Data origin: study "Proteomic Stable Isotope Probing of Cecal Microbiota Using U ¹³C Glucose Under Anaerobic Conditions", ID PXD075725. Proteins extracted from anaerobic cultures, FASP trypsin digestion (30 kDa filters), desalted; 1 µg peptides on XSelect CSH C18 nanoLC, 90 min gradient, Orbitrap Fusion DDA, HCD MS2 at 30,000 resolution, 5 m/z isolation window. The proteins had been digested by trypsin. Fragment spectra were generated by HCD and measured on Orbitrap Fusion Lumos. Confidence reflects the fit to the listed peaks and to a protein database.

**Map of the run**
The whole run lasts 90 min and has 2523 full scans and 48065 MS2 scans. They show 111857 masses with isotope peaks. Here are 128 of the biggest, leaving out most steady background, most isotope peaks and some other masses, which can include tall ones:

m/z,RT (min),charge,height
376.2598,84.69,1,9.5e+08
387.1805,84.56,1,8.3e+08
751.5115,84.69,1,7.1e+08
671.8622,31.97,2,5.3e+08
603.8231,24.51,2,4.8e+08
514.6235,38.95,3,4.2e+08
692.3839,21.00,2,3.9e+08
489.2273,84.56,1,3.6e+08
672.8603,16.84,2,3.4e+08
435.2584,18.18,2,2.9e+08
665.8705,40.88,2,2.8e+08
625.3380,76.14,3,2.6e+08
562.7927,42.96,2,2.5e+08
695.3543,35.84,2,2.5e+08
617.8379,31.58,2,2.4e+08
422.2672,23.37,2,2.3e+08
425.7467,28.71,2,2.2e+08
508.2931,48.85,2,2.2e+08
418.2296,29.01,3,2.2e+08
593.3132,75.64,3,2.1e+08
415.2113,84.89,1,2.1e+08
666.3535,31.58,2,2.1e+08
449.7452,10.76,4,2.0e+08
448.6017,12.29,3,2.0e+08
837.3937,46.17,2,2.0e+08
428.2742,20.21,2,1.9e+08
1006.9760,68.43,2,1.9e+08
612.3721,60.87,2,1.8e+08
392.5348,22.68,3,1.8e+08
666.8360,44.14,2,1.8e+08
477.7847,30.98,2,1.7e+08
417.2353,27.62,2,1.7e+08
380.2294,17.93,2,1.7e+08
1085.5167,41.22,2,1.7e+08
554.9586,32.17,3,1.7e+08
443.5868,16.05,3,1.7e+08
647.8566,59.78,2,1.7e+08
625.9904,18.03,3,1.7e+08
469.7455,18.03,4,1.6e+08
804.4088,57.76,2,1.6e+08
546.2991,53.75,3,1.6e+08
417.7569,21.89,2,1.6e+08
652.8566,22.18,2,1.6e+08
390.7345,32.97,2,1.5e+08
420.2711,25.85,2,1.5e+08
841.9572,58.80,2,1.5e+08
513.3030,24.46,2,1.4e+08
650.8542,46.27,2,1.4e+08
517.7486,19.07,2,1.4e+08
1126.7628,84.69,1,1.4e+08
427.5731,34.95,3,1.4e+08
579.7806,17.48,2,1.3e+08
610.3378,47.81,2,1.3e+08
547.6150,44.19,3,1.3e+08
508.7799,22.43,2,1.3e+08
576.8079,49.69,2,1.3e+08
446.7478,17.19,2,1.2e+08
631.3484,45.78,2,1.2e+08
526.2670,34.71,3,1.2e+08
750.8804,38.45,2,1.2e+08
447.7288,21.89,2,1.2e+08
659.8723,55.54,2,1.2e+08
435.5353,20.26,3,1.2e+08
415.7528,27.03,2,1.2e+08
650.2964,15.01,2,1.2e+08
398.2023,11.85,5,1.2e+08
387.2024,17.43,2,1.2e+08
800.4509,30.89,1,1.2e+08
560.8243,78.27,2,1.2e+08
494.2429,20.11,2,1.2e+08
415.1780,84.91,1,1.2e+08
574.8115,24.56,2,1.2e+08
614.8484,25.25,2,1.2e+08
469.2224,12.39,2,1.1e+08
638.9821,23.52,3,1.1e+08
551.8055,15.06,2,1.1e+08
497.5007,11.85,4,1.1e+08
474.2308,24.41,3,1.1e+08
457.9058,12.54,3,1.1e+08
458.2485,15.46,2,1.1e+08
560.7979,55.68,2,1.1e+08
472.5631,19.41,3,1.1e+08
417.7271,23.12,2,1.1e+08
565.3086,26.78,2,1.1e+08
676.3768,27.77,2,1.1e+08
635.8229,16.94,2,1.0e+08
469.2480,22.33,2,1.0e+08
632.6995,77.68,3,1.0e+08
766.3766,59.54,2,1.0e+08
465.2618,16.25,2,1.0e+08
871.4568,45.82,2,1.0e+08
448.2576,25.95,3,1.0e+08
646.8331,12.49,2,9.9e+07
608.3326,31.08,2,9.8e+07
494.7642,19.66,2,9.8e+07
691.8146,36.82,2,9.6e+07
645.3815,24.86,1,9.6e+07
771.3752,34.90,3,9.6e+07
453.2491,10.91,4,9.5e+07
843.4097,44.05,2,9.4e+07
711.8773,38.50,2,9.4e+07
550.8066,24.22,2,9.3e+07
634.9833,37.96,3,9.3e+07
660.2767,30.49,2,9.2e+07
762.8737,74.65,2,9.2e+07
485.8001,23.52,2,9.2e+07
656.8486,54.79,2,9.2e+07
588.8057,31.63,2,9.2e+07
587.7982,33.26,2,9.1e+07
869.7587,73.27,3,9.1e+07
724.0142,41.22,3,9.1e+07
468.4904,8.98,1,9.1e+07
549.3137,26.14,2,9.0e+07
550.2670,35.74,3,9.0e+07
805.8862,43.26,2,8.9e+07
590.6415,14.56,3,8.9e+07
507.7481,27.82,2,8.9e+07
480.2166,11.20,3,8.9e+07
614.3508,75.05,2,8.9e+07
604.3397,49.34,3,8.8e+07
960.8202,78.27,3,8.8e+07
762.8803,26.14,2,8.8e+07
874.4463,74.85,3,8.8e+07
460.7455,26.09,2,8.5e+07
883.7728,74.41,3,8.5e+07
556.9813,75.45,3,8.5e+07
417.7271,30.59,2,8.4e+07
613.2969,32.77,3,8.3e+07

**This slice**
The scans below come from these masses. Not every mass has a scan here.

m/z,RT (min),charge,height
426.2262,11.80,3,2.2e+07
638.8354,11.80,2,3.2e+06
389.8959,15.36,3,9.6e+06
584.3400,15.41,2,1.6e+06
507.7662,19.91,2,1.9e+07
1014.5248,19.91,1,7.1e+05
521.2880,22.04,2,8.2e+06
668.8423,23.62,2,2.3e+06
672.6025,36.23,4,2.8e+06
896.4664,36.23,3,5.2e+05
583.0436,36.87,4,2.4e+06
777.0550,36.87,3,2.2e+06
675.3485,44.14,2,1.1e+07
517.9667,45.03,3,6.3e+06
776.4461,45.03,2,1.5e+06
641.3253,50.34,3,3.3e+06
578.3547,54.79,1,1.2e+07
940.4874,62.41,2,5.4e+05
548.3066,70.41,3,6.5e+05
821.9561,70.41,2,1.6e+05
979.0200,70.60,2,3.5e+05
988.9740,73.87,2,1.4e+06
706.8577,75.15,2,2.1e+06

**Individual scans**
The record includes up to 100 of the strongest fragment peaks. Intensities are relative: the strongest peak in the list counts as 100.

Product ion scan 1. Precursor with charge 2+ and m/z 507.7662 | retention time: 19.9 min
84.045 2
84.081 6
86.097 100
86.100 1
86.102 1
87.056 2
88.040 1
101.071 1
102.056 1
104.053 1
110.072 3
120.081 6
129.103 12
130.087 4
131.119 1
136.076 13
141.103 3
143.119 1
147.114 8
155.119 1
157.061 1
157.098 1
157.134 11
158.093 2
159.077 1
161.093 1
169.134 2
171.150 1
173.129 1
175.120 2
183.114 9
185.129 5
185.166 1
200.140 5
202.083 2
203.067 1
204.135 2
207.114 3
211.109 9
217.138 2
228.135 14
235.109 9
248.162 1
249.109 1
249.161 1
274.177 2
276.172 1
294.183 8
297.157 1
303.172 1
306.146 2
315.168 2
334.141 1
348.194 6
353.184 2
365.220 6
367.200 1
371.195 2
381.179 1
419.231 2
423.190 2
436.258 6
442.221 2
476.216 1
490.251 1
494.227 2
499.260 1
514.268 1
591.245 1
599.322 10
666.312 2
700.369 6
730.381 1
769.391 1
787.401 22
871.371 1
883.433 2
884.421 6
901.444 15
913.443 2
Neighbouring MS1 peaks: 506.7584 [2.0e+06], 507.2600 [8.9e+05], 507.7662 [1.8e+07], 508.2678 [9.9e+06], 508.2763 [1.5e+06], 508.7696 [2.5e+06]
Peak labels:
| m/z | ion |
|---|---|
| 86.10 | imm L/I |
| 787.40 | y7 |
| 901.44 | y8 |
| 228.14 | b2 |
| 136.08 | imm Y |
| 129.10 | y1-H2O |
| 599.32 | y5 |
| 211.11 | b2-NH3 |
| 235.11 | internal YA |
| 147.11 | y1 |
| 294.18 | y2 |
| 120.08 | imm F |
| 365.22 | y3 |
| 348.19 | y3-NH3 |
| 436.26 | y4 |
| 884.42 | y8-NH3 |
| 84.08 | imm K-NH3 |
| 700.37 | y6 |
| 200.14 | a2 |
| 130.09 | y1-NH3 |
| 207.11 | internal YA-CO |
| 883.43 | y8-H2O |
| 87.06 | imm N |
| 315.17 | b3 |
| 306.15 | internal YAA |
| 202.08 | internal NS |
| 419.23 | y4-NH3 |
| 442.22 | y8-H2O²⁺ |
| 423.19 | internal STYA |
| 276.17 | y2-H2O |
| 499.26 | prec-NH3²⁺ |
| 769.39 | y7-H2O |
| 297.16 | b3-H2O |
Candidates, best first:
- INSTYAAFK, probability 99%

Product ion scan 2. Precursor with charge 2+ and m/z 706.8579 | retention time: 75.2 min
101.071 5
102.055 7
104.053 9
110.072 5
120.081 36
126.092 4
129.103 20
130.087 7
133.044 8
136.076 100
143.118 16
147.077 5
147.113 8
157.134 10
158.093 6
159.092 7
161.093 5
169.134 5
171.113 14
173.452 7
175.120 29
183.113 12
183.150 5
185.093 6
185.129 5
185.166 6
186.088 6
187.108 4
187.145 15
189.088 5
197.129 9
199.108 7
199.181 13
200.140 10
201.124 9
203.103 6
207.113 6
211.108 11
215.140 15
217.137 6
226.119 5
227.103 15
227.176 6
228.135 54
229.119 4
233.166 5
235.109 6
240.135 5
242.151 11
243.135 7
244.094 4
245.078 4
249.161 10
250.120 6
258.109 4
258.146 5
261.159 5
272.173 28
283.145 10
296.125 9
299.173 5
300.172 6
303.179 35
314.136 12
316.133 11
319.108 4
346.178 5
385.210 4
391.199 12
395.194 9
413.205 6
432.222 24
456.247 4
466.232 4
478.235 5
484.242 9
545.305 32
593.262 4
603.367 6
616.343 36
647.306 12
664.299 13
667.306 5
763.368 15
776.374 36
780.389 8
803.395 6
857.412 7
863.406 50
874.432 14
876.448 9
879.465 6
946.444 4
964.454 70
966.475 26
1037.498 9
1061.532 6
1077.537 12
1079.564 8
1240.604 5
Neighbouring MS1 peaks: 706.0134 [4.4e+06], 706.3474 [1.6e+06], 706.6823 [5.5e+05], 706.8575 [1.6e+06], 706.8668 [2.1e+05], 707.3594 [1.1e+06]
Peak labels:
| m/z | ion |
|---|---|
| 120.08 | imm F |
| 175.12 | y1 |
| 763.37 | y6-NH3 |
| 316.13 | b3-H2O |
| 104.05 | imm M |
| 780.39 | y6 |
| 1079.56 | y9 |
| 102.06 | imm E |
| 185.09 | b2-H2O |
| 158.09 | y1-NH3 |
| 203.10 | b2 |
| 879.47 | y7 |
| 667.31 | y5 |
Candidates, best first:
- TTMISVLEESFR, probability 90%
Apparently also in the isolation window: LNYPESVAYITSC[Carbamidomethyl]ALEGAR, charge 3, m/z 705.35; its peaks: b2 228.14, y3 303.18, b3 391.20, y4 432.22, y5 545.31, y6 616.34, y7 776.37, b7 803.40, y8 863.41, b8 874.43, y9 964.45, b9 1037.50, y10 1077.54, y11 1240.60

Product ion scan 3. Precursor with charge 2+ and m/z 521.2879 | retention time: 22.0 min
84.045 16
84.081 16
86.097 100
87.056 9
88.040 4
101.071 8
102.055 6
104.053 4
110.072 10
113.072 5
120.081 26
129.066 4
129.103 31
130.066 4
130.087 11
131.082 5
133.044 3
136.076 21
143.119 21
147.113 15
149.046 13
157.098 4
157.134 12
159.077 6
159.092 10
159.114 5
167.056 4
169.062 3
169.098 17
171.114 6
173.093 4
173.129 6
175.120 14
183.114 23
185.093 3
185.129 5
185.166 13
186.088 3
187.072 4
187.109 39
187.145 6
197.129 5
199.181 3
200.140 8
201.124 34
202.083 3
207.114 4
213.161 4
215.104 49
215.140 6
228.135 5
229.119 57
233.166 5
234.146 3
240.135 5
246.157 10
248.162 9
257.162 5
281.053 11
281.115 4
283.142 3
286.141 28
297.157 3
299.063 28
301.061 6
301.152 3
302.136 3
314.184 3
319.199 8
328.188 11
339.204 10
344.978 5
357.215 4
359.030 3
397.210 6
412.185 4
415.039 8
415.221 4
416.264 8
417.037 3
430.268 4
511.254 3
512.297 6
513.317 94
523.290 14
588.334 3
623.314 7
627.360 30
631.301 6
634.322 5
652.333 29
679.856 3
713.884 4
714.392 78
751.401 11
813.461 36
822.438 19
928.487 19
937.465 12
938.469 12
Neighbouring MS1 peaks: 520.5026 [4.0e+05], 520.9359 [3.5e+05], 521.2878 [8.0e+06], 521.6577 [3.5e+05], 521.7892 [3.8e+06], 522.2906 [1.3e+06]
Peak labels:
| m/z | ion |
|---|---|
| 86.10 | imm L/I |
| 513.32 | y5 |
| 714.39 | y7 |
| 229.12 | b2 |
| 813.46 | y8 |
| 201.12 | a2 |
| 627.36 | y6 |
| 928.49 | y9 |
| 175.12 | y1 |
| 328.19 | b3 |
| 339.20 | internal PGIA |
| 246.16 | y2 |
| 87.06 | imm N |
| 416.26 | y4 |
| 397.21 | b4-H2O |
| 257.16 | y5²⁺ |
| 415.22 | b4 |
| 88.04 | imm D |
| 511.25 | b5-H2O |
| 314.18 | y6²⁺ |
| 283.14 | internal VSN-H2O |
| 302.14 | internal DVS |
| 301.15 | internal VSN |
Candidates, best first:
- LDVSNPGIAR, probability 99%

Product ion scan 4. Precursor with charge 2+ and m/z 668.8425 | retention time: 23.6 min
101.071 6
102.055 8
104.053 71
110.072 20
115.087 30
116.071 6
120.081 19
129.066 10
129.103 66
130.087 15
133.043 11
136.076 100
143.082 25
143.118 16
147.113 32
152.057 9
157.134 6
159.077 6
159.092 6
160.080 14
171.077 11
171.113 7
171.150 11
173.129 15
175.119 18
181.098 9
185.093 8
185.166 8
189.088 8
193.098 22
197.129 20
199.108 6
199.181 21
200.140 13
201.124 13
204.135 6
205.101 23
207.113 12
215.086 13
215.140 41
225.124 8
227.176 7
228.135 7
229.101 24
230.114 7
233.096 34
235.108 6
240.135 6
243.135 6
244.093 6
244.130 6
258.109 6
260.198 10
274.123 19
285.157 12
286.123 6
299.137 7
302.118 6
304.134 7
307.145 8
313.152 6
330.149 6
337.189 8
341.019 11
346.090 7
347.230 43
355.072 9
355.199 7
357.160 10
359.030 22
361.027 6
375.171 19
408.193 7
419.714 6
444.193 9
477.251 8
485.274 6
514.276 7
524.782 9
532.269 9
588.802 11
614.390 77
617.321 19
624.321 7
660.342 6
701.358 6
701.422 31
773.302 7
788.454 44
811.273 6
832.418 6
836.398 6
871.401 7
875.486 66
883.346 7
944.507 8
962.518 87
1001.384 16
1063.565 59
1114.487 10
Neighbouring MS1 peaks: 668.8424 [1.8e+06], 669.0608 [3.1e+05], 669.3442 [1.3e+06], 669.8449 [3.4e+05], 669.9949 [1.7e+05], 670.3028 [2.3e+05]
Peak labels:
| m/z | ion |
|---|---|
| 962.52 | y10 |
| 614.39 | y6 |
| 104.05 | imm M |
| 129.10 | y1-H2O |
| 875.49 | y9 |
| 1063.57 | y11 |
| 788.45 | y8 |
| 347.23 | y3 |
| 233.10 | internal MT |
| 147.11 | y1 |
| 701.42 | y7 |
| 115.09 | a2 |
| 143.08 | b2 |
| 205.10 | internal MT-CO |
| 375.17 | b4 |
| 274.12 | b3 |
| 143.12 | internal GI-CO |
| 173.13 | internal IS-CO |
| 130.09 | y1-NH3 |
| 215.09 | internal MT-H2O |
| 201.12 | internal IS |
| 171.08 | internal TS-H2O |
| 588.80 | y12-H2O²⁺ |
| 357.16 | b4-H2O |
| 260.20 | y2 |
| 444.19 | b5-H2O |
| 189.09 | internal TS |
| 185.09 | internal SP |
| 944.51 | y10-H2O |
| 171.11 | internal GI |
| 355.20 | internal SPGI |
| 624.32 | y13-H2O²⁺ |
| 304.13 | internal AMT |
| 286.12 | internal AMT-H2O |
Candidates, best first:
- AAMTSSSSPGISLK, probability 99%

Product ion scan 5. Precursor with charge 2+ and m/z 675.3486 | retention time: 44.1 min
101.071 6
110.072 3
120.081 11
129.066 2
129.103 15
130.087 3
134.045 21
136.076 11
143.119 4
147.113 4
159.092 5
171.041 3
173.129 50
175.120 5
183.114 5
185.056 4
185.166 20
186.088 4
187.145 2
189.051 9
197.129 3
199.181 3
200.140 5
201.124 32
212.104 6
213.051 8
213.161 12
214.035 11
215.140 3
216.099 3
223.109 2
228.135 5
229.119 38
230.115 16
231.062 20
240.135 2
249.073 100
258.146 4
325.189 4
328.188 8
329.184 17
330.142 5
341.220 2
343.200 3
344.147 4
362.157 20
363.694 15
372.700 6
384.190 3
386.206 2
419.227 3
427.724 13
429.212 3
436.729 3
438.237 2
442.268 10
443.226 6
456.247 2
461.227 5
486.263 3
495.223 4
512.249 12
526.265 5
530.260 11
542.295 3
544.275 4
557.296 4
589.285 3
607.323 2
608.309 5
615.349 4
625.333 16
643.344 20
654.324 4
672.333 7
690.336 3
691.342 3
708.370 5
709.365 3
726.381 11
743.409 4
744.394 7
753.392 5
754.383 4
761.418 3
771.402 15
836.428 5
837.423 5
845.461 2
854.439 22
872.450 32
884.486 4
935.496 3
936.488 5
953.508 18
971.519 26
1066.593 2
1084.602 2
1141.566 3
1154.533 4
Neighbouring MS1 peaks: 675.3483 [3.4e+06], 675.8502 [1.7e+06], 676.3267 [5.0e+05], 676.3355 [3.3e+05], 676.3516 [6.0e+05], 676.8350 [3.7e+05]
Peak labels: none
Candidates, best first: not identified

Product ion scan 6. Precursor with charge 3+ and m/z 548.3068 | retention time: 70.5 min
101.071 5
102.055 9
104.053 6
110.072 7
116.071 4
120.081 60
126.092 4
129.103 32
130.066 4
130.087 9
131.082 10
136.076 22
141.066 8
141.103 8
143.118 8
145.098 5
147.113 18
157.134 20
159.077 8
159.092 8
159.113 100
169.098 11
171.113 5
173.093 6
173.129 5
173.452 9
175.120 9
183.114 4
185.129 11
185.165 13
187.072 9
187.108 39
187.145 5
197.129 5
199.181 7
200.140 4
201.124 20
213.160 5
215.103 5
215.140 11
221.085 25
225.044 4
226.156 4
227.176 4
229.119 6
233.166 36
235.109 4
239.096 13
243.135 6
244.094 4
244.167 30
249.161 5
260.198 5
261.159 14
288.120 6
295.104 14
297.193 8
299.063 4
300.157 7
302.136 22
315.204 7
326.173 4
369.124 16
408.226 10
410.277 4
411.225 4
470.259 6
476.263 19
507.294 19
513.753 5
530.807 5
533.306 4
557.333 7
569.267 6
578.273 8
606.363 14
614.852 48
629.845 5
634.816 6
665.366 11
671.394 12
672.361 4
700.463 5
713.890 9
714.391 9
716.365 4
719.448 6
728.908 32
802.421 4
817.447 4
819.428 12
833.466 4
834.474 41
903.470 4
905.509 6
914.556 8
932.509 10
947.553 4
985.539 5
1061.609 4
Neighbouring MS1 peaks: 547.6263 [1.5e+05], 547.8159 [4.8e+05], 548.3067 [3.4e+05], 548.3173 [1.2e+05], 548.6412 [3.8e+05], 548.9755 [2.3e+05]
Peak labels:
| m/z | ion |
|---|---|
| 159.11 | a2 |
| 120.08 | imm F |
| 614.85 | y11²⁺ |
| 187.11 | b2 |
| 129.10 | y1-H2O |
| 728.91 | y13²⁺ |
| 244.17 | y2 |
| 302.14 | b3 |
| 147.11 | y1 |
| 819.43 | y7 |
| 671.39 | y12²⁺ |
| 169.10 | b2-H2O |
| 932.51 | y8 |
| 130.09 | y1-NH3 |
| 102.06 | imm E |
| 297.19 | y3-H2O |
| 315.20 | y3 |
| 557.33 | y5 |
| 530.81 | y9²⁺ |
| 672.36 | y6 |
| 410.28 | y4-H2O |
| 326.17 | internal DLP |
| 411.23 | internal EIAP |
| 226.16 | y2-H2O |
Candidates, best first:
- SVDLPAKLFDEIAPK, probability 99%

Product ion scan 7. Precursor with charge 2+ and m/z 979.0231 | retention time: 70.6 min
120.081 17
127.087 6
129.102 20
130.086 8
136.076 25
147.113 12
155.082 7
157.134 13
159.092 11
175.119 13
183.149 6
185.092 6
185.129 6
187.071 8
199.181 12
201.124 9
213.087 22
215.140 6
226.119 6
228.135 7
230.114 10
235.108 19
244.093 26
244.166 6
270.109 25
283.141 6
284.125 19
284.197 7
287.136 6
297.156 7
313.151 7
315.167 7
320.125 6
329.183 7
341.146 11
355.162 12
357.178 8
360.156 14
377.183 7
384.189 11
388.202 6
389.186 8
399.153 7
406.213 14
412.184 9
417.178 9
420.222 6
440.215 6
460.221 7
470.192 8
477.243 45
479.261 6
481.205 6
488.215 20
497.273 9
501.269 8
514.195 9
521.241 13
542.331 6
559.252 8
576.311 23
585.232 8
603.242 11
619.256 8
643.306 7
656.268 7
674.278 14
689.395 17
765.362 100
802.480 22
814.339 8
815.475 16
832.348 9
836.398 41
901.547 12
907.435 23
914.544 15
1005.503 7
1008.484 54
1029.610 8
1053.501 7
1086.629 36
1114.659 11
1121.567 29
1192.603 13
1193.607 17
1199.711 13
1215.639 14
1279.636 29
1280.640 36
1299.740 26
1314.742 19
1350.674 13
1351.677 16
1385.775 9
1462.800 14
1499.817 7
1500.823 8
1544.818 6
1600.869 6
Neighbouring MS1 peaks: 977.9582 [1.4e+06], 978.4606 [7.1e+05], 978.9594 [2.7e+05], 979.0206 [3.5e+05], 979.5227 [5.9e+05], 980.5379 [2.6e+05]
Peak labels:
| m/z | ion |
|---|---|
| 477.24 | y5 |
| 1086.63 | y11 |
| 244.09 | b3 |
| 576.31 | y6 |
| 802.48 | y8 |
| 1314.74 | y13 |
| 689.40 | y7 |
| 1462.80 | b15-H2O |
| 1199.71 | y12 |
| 175.12 | y1 |
| 901.55 | y9 |
| 1385.78 | y14 |
| 187.07 | b2 |
| 1029.61 | y10 |
| 357.18 | b4 |
| 1500.82 | y15 13C |
| 329.18 | a4 |
| 643.31 | b7 |
| 1499.82 | y15 |
| 460.22 | y5-NH3 |
| 287.14 | internal TNA |
| 420.22 | y4 |
| 440.22 | b5-H2O |
| 1600.87 | y16 |
Candidates, best first:
- DAGITNADLGQVLLVGGSTR, probability 99%

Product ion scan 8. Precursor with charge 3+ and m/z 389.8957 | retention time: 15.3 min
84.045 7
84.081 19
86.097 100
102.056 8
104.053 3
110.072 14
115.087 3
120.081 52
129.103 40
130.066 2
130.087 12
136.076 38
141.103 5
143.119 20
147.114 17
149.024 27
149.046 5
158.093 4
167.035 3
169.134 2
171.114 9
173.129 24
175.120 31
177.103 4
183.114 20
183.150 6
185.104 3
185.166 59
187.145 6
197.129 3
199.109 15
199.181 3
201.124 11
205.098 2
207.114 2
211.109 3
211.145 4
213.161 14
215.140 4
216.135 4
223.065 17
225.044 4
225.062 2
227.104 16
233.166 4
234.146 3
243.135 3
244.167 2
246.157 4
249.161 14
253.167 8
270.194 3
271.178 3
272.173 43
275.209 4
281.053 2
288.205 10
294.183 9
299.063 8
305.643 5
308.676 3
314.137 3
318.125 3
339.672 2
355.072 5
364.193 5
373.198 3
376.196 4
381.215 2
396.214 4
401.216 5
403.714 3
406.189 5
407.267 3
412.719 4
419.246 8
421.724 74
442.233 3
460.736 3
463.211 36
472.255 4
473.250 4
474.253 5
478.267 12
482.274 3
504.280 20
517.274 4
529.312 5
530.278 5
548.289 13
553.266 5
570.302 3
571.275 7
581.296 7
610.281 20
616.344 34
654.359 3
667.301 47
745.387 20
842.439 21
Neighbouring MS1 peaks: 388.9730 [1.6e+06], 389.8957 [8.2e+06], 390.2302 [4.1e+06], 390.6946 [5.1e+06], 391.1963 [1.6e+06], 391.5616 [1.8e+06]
Peak labels:
| m/z | ion |
|---|---|
| 86.10 | imm L/I |
| 421.72 | y7²⁺ |
| 185.17 | a2 |
| 272.17 | y2 |
| 616.34 | y5 |
| 175.12 | y1 |
| 842.44 | y7 |
| 745.39 | y6 |
| 84.08 | imm K-NH3 |
| 213.16 | b2 |
| 478.27 | y8²⁺ |
| 102.06 | imm E |
| 84.05 | imm E-H2O |
| 571.28 | internal PESKE |
| 401.22 | y3 |
| 364.19 | y6-H2O²⁺ |
| 529.31 | y4 |
| 412.72 | y7-H2O²⁺ |
| 158.09 | y1-NH3 |
| 314.14 | internal PES |
| 308.68 | y5²⁺ |
| 373.20 | y6²⁺ |
| 442.23 | internal PESK |
Candidates, best first:
- LVLPESKEPR, probability 99%

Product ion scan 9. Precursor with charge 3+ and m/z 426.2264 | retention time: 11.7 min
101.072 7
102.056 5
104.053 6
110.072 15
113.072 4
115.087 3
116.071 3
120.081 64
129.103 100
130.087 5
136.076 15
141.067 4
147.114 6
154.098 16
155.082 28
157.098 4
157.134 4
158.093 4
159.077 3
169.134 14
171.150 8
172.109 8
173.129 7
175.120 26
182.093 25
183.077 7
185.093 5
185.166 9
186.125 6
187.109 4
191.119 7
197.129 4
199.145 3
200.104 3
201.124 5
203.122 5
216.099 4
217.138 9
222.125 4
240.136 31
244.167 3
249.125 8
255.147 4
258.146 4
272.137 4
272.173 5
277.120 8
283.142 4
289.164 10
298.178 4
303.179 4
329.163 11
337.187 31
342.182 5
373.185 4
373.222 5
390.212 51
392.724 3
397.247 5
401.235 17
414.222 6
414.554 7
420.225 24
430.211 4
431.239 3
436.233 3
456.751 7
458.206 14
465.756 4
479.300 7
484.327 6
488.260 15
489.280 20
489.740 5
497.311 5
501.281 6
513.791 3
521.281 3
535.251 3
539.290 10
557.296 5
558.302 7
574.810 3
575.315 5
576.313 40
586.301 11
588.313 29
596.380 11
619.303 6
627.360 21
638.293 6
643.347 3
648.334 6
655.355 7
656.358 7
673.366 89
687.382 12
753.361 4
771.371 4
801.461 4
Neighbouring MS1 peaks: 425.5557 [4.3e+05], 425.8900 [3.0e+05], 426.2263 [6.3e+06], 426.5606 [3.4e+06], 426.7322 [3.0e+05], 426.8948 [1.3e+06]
Peak labels:
| m/z | ion |
|---|---|
| 673.37 | y6 |
| 120.08 | imm F |
| 390.21 | y3 |
| 576.31 | y5 |
| 240.14 | internal EK-H2O |
| 337.19 | y6²⁺ |
| 175.12 | y1 |
| 182.09 | b2-H2O |
| 420.23 | prec-H2O³⁺ |
| 489.28 | y4 |
| 401.24 | y7²⁺ |
| 458.21 | b4-H2O |
| 586.30 | b5-H2O |
| 329.16 | b3-H2O |
| 289.16 | y2 |
| 539.29 | y9²⁺ |
| 277.12 | internal FE |
| 249.13 | internal FE-CO |
| 172.11 | a2 |
| 183.08 | b2-NH3 |
| 173.13 | internal VT-CO |
| 456.75 | y8-H2O²⁺ |
| 558.30 | y5-H2O |
| 655.36 | y6-H2O |
| 101.07 | a1 |
| 185.09 | internal PS |
| 102.06 | imm E |
| 201.12 | internal VT |
| 342.18 | b6-H2O²⁺ |
| 575.32 | y10²⁺ 13C |
| 801.46 | y7 |
| 158.09 | y1-NH3 |
| 157.10 | internal PS-CO |
| 187.11 | internal SV |
| 465.76 | y8²⁺ |
| 258.15 | internal EK |
| 272.14 | y2-NH3 |
| 373.19 | y3-NH3 |
| 771.37 | b7-NH3 |
| 216.10 | internal TN |
| 392.72 | y7-NH3²⁺ |
| 574.81 | y10²⁺ |
| 200.10 | b2 |
Candidates, best first:
- QAFEKPSVTNR, probability 99%

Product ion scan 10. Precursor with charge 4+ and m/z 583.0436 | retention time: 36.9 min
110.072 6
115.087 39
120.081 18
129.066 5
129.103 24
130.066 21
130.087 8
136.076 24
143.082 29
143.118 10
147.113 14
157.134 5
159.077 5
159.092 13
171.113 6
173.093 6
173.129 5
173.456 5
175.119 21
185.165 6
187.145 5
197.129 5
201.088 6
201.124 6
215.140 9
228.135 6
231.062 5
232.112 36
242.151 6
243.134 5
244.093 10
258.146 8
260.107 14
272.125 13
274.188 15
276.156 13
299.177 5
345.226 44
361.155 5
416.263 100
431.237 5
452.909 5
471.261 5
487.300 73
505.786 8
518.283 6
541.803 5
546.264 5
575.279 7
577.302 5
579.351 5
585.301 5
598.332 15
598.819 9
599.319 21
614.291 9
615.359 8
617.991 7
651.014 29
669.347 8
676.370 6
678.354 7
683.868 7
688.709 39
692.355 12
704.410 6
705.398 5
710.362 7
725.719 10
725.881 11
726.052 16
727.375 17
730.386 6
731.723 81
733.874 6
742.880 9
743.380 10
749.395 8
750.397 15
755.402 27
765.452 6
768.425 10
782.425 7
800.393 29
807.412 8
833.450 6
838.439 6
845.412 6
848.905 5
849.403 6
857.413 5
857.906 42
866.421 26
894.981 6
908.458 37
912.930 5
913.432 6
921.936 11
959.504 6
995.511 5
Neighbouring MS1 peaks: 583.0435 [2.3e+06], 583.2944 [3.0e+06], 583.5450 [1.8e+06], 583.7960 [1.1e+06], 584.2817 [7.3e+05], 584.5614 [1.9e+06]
Peak labels:
| m/z | ion |
|---|---|
| 416.26 | y4 |
| 487.30 | y5 |
| 345.23 | y3 |
| 857.91 | b15²⁺ |
| 800.39 | b14²⁺ |
| 599.32 | b11²⁺ |
| 175.12 | y1 |
| 727.38 | b7 |
| 274.19 | y2 |
| 598.33 | y6-NH3 |
| 272.13 | internal GVD |
| 159.09 | imm W |
| 692.36 | b12²⁺ |
| 921.94 | b16²⁺ |
| 743.38 | b13²⁺ 13C |
| 614.29 | b6 |
| 742.88 | b13²⁺ |
| 615.36 | y6 |
| 838.44 | b8-NH3 |
| 913.43 | b16-NH3²⁺ |
| 733.87 | b13-H2O²⁺ |
| 849.40 | b15-H2O²⁺ 13C |
| 228.14 | b3 |
| 242.15 | internal AAV |
| 730.39 | y7 |
| 845.41 | y8 |
| 541.80 | b10²⁺ |
| 129.07 | b2 |
| 912.93 | b16-H2O²⁺ |
| 848.91 | b15-H2O²⁺ |
| 471.26 | internal KVQD |
Candidates, best first:
- AGVDRDIKVQDWTDDQAAAVR, probability 99%

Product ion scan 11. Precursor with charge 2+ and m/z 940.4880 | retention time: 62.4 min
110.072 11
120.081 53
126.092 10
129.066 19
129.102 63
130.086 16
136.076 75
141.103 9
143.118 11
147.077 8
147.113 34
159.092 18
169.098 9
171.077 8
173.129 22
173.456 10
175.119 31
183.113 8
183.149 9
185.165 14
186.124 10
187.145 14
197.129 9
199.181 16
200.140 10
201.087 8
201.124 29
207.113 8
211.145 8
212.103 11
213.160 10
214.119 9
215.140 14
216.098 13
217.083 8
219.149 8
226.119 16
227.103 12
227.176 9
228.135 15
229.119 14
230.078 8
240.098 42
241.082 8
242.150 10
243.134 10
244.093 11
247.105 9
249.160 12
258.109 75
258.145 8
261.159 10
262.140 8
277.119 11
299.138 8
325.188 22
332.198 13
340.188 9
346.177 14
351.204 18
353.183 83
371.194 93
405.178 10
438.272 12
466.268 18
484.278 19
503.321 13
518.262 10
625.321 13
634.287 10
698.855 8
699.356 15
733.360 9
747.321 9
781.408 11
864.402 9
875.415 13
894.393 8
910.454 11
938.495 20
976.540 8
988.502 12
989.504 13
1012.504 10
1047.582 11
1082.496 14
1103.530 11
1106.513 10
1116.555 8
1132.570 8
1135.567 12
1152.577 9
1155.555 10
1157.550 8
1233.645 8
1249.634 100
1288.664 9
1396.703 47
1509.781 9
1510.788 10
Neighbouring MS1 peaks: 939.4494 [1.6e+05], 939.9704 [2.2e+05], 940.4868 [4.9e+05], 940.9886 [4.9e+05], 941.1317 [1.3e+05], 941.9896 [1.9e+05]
Peak labels:
| m/z | ion |
|---|---|
| 1249.63 | y10 |
| 371.19 | b3 |
| 353.18 | b3-H2O |
| 136.08 | imm Y |
| 258.11 | b2 |
| 129.10 | y1-H2O |
| 120.08 | imm F |
| 1396.70 | y11 |
| 240.10 | b2-H2O |
| 147.11 | y1 |
| 201.12 | internal ID-CO |
| 484.28 | b4 |
| 466.27 | b4-H2O |
| 130.09 | y1-NH3 |
| 199.18 | internal LI-CO |
| 229.12 | internal ID |
| 215.14 | internal EI-CO |
| 625.32 | y10²⁺ |
| 503.32 | y4 |
| 227.10 | internal PE |
| 910.45 | y7 |
| 781.41 | y6 |
| 243.13 | internal EI |
| 242.15 | internal QL |
| 261.16 | internal IF |
| 1510.79 | y12 13C |
| 227.18 | internal LI |
| 1152.58 | y9 |
| 1509.78 | y12 |
| 340.19 | internal PEI |
| 747.32 | internal PEIEYD |
| 241.08 | b2-NH3 |
| 262.14 | y2 |
| 698.86 | y11²⁺ |
Candidates, best first:
- EQLIFPEIEYDKIDK, probability 50%
- EQIIFPEIEYDKIDK, probability 50%
Mass alone cannot separate the I and L versions.

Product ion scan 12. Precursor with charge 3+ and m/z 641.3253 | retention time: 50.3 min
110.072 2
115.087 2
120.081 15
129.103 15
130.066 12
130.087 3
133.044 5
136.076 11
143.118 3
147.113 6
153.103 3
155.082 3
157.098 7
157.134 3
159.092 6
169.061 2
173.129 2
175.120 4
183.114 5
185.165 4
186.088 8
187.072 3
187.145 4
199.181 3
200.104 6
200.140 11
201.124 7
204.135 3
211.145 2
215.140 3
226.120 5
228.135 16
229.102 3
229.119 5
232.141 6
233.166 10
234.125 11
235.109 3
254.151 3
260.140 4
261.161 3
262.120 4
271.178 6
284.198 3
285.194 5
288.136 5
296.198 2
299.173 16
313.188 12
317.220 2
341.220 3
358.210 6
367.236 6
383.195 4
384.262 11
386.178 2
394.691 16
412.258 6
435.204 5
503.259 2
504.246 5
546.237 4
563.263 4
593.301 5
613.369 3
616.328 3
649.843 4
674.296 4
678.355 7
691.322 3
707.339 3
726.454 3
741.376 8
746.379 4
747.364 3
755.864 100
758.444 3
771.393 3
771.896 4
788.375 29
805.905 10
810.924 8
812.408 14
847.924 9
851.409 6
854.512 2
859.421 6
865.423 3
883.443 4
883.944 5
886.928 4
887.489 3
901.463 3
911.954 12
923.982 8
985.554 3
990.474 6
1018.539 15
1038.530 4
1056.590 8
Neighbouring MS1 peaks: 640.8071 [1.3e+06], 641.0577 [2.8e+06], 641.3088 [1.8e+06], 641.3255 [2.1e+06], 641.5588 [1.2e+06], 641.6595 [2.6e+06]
Peak labels:
| m/z | ion |
|---|---|
| 755.86 | y13²⁺ |
| 299.17 | b4 |
| 228.14 | b3 |
| 129.10 | a2 |
| 812.41 | y14²⁺ |
| 313.19 | internal GAAL |
| 911.95 | y17²⁺ |
| 200.14 | a3 |
| 384.26 | a5 |
| 136.08 | imm Y |
| 847.92 | y15²⁺ |
| 157.10 | b2 |
| 232.14 | y2 |
| 271.18 | a4 |
| 412.26 | b5 |
| 200.10 | internal GAA |
| 883.94 | y16²⁺ 13C |
| 175.12 | y1 |
| 883.44 | y16²⁺ |
| 771.39 | b8 |
| 707.34 | y12²⁺ |
| 865.42 | b17-H2O²⁺ |
Candidates, best first:
- VGAALPMMTAEGYRIEGR, probability 99%

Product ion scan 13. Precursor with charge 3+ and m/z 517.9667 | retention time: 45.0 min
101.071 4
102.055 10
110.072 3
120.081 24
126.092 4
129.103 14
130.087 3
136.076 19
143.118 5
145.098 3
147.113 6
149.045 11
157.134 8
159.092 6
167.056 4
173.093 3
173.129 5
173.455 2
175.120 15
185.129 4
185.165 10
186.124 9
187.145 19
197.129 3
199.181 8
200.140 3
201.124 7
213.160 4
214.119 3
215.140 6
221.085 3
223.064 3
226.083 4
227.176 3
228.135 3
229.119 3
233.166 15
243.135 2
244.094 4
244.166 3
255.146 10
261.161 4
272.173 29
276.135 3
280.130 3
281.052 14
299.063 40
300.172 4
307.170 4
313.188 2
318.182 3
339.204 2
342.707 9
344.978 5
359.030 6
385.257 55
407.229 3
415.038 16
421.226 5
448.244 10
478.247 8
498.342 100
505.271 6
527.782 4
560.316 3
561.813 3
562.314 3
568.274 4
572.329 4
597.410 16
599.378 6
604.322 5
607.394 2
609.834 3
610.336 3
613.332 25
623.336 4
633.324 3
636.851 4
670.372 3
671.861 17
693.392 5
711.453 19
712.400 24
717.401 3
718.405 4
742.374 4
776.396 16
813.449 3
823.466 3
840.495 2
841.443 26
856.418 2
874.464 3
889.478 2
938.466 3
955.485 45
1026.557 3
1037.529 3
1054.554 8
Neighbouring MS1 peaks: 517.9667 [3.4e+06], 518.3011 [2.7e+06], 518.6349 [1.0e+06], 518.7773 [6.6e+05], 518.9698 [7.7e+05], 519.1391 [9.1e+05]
Peak labels:
| m/z | ion |
|---|---|
| 498.34 | y4 |
| 385.26 | y3 |
| 955.49 | b8 |
| 272.17 | y2 |
| 841.44 | b7 |
| 613.33 | b5 |
| 712.40 | b6 |
| 711.45 | y6 |
| 597.41 | y5 |
| 175.12 | y1 |
| 185.17 | a2 |
| 102.06 | imm E |
| 255.15 | y2-NH3 |
| 186.12 | internal NV-CO |
| 1054.55 | b9 |
| 478.25 | b8²⁺ |
| 199.18 | internal LL-CO |
| 201.12 | internal VE-CO |
| 421.23 | b7²⁺ |
| 307.17 | b5²⁺ |
| 718.41 | y12-NH3²⁺ |
| 226.08 | internal EN-H2O |
| 213.16 | b2 |
| 527.78 | b9²⁺ |
| 244.09 | internal EN |
| 227.18 | internal LL |
| 229.12 | internal VE |
| 1026.56 | a9 |
| 938.47 | b8-NH3 |
| 214.12 | internal NV |
| 1037.53 | b9-NH3 |
| 670.37 | y11²⁺ |
| 823.47 | y7-NH3 |
| 813.45 | a7 |
| 840.50 | y7 |
Candidates, best first:
- VIREDVENVLLPR, probability 99%

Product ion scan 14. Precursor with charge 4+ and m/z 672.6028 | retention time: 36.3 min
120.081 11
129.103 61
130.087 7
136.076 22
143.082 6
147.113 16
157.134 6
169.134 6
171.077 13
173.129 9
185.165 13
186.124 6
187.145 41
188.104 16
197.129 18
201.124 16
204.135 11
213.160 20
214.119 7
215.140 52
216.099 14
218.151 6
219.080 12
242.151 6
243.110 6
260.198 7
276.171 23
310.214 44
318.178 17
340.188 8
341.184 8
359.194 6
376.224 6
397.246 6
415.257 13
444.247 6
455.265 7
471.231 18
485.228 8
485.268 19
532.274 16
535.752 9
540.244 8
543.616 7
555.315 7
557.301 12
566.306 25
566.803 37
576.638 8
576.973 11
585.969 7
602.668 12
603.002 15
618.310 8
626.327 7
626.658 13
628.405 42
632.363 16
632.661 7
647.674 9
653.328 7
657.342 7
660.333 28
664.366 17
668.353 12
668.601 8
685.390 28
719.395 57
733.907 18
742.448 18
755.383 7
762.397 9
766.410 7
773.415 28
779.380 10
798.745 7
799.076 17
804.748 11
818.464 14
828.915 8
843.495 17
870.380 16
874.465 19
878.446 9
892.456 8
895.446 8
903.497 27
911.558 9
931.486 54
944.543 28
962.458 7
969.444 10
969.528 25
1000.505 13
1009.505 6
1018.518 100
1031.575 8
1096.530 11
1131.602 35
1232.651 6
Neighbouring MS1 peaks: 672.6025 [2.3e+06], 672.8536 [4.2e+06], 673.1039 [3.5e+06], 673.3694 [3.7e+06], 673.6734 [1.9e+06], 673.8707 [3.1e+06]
Peak labels:
| m/z | ion |
|---|---|
| 129.10 | y1-H2O |
| 719.40 | y7 |
| 276.17 | b2 |
| 147.11 | y1 |
| 632.36 | y6 |
| 818.46 | y8 |
| 668.35 | prec-NH3⁴⁺ |
| 804.75 | y22³⁺ |
| 120.08 | imm F |
| 779.38 | b13²⁺ |
| 647.67 | y18³⁺ |
| 878.45 | b15²⁺ |
| 828.92 | b14²⁺ |
| 668.60 | prec-NH3⁴⁺ 13C |
| 1031.58 | y10 |
| 260.20 | y2 |
| 585.97 | b15³⁺ |
| 130.09 | y1-NH3 |
Candidates, best first:
- FKQLTEDHETEKAVVNVSGTDVLK, probability 90%

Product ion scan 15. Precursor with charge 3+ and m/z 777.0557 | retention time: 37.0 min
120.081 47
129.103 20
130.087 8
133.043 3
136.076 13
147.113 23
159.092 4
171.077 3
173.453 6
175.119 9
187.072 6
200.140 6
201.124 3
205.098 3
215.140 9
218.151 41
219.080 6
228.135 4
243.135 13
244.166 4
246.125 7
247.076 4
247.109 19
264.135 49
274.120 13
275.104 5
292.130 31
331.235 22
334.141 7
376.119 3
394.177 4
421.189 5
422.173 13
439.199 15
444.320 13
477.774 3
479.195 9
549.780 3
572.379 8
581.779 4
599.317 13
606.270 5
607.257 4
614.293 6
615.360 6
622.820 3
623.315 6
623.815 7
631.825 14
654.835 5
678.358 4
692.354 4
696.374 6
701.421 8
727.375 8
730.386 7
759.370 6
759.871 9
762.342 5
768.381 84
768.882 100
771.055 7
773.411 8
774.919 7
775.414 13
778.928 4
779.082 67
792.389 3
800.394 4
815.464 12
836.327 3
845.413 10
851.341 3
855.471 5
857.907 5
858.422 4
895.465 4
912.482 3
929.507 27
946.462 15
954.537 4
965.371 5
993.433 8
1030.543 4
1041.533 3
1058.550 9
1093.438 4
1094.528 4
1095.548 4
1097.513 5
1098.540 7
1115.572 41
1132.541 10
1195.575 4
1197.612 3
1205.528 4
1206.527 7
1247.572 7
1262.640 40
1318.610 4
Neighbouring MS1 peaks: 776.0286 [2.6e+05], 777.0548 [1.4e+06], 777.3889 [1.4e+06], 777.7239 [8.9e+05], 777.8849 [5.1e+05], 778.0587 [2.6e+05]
Same neutral mass as scan 10, at another charge and at about the same time. The peaks in common include scan 10's b11²⁺, b12²⁺, b14²⁺, b15²⁺, y1, y6, y7 and y8.
Peak labels:
| m/z | ion |
|---|---|
| 946.46 | y9 |
| 599.32 | b11²⁺ |
| 845.41 | y8 |
| 1132.54 | y10 |
| 175.12 | y1 |
| 727.38 | b7 |
| 730.39 | y7 |
| 771.06 | prec-H2O³⁺ |
| 1247.57 | y11 |
| 200.14 | a3 |
| 615.36 | y6 |
| 614.29 | b6 |
| 855.47 | b8 |
| 857.91 | b15²⁺ |
| 228.14 | b3 |
| 159.09 | imm W |
| 800.39 | b14²⁺ |
| 954.54 | b9 |
| 692.35 | b12²⁺ |
| 477.77 | b9²⁺ |
Candidates, best first:
- AGVDRDIKVQDWTDDQAAAVR, probability 90%
Apparently also in the isolation window: QYFGENNEQLLAK, charge 2, m/z 777.38; its peaks: y1 147.11, y2 218.15, b2 292.13, y3 331.24, b3 439.20, y4 444.32, y5 572.38, y6 701.42, y7 815.46, y8 929.51, y9 1058.55, y10 1115.57, y11 1262.64

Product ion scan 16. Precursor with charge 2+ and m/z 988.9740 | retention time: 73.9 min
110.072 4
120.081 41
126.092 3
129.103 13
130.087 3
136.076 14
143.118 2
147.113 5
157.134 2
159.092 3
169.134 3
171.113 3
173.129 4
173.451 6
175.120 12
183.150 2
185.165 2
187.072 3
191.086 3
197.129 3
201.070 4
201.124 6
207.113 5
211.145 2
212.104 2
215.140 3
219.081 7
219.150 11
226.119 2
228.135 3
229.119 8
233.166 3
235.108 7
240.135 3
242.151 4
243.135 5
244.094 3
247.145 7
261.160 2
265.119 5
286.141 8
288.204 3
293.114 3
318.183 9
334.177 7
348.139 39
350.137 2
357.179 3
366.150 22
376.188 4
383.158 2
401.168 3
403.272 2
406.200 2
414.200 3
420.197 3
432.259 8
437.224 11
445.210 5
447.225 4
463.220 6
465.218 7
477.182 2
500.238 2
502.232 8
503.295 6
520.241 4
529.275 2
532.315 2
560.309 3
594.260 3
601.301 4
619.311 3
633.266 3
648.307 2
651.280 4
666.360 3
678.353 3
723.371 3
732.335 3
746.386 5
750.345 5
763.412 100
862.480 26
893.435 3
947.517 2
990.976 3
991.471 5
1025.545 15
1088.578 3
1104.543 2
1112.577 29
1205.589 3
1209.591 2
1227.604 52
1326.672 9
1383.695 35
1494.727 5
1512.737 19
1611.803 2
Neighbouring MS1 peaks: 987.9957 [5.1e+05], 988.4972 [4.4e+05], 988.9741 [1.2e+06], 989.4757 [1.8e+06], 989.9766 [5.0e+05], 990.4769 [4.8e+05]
Peak labels:
| m/z | ion |
|---|---|
| 763.41 | y7 |
| 1227.60 | y11 |
| 120.08 | imm F |
| 348.14 | b3-H2O |
| 1383.70 | y13 |
| 1112.58 | y10 |
| 862.48 | y8 |
| 366.15 | b3 |
| 1512.74 | y14 |
| 1025.55 | y9 |
| 136.08 | imm Y |
| 175.12 | y1 |
| 219.15 | internal FV-CO |
| 437.22 | a4 |
| 1326.67 | y12 |
| 286.14 | internal VEG |
| 432.26 | y4 |
| 229.12 | internal VE |
| 465.22 | b4 |
| 235.11 | internal SF |
| 334.18 | internal SFV |
| 219.08 | b2 |
| 247.15 | internal FV |
| 463.22 | internal SFVE |
| 201.12 | internal SL |
| 503.30 | y5 |
| 746.39 | y7-NH3 |
| 1494.73 | y14-H2O |
| 750.35 | b7 |
| 207.11 | internal SF-CO |
| 651.28 | b6 |
| 201.07 | b2-H2O |
| 447.23 | internal SYVP |
| 376.19 | internal FVE |
| 173.13 | internal SL-CO |
| 666.36 | y6 |
| 633.27 | b6-H2O |
| 732.34 | b7-H2O |
| 191.09 | a2 |
| 401.17 | internal EGVD |
| 197.13 | internal VP |
| 187.07 | internal EG |
| 288.20 | y2 |
| 169.13 | internal VP-CO |
| 594.26 | b5 |
| 1611.80 | y15 |
| 1209.59 | y11-H2O |
Candidates, best first:
- MSFVEGVDSYVPYAGSLR, probability 99%

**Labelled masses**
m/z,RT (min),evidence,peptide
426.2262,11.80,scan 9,QAFEKPSVTNR
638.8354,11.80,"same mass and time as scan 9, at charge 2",QAFEKPSVTNR
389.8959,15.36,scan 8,LVLPESKEPR
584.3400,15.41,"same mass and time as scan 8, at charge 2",LVLPESKEPR
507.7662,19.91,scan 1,INSTYAAFK
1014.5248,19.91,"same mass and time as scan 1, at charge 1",INSTYAAFK
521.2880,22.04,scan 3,LDVSNPGIAR
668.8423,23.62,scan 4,AAMTSSSSPGISLK
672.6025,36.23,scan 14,FKQLTEDHETEKAVVNVSGTDVLK
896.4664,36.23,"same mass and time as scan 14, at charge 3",FKQLTEDHETEKAVVNVSGTDVLK
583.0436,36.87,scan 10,AGVDRDIKVQDWTDDQAAAVR
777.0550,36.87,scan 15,AGVDRDIKVQDWTDDQAAAVR
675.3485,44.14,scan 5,unassigned
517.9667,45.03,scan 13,VIREDVENVLLPR
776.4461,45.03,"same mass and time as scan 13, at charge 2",VIREDVENVLLPR
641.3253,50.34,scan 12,VGAALPMMTAEGYRIEGR
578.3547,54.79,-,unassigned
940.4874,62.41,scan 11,EQLIFPEIEYDKIDK (I or L uncertain)
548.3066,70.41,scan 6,SVDLPAKLFDEIAPK
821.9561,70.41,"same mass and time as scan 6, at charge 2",SVDLPAKLFDEIAPK
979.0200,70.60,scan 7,DAGITNADLGQVLLVGGSTR
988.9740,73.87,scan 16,MSFVEGVDSYVPYAGSLR
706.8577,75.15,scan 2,TTMISVLEESFR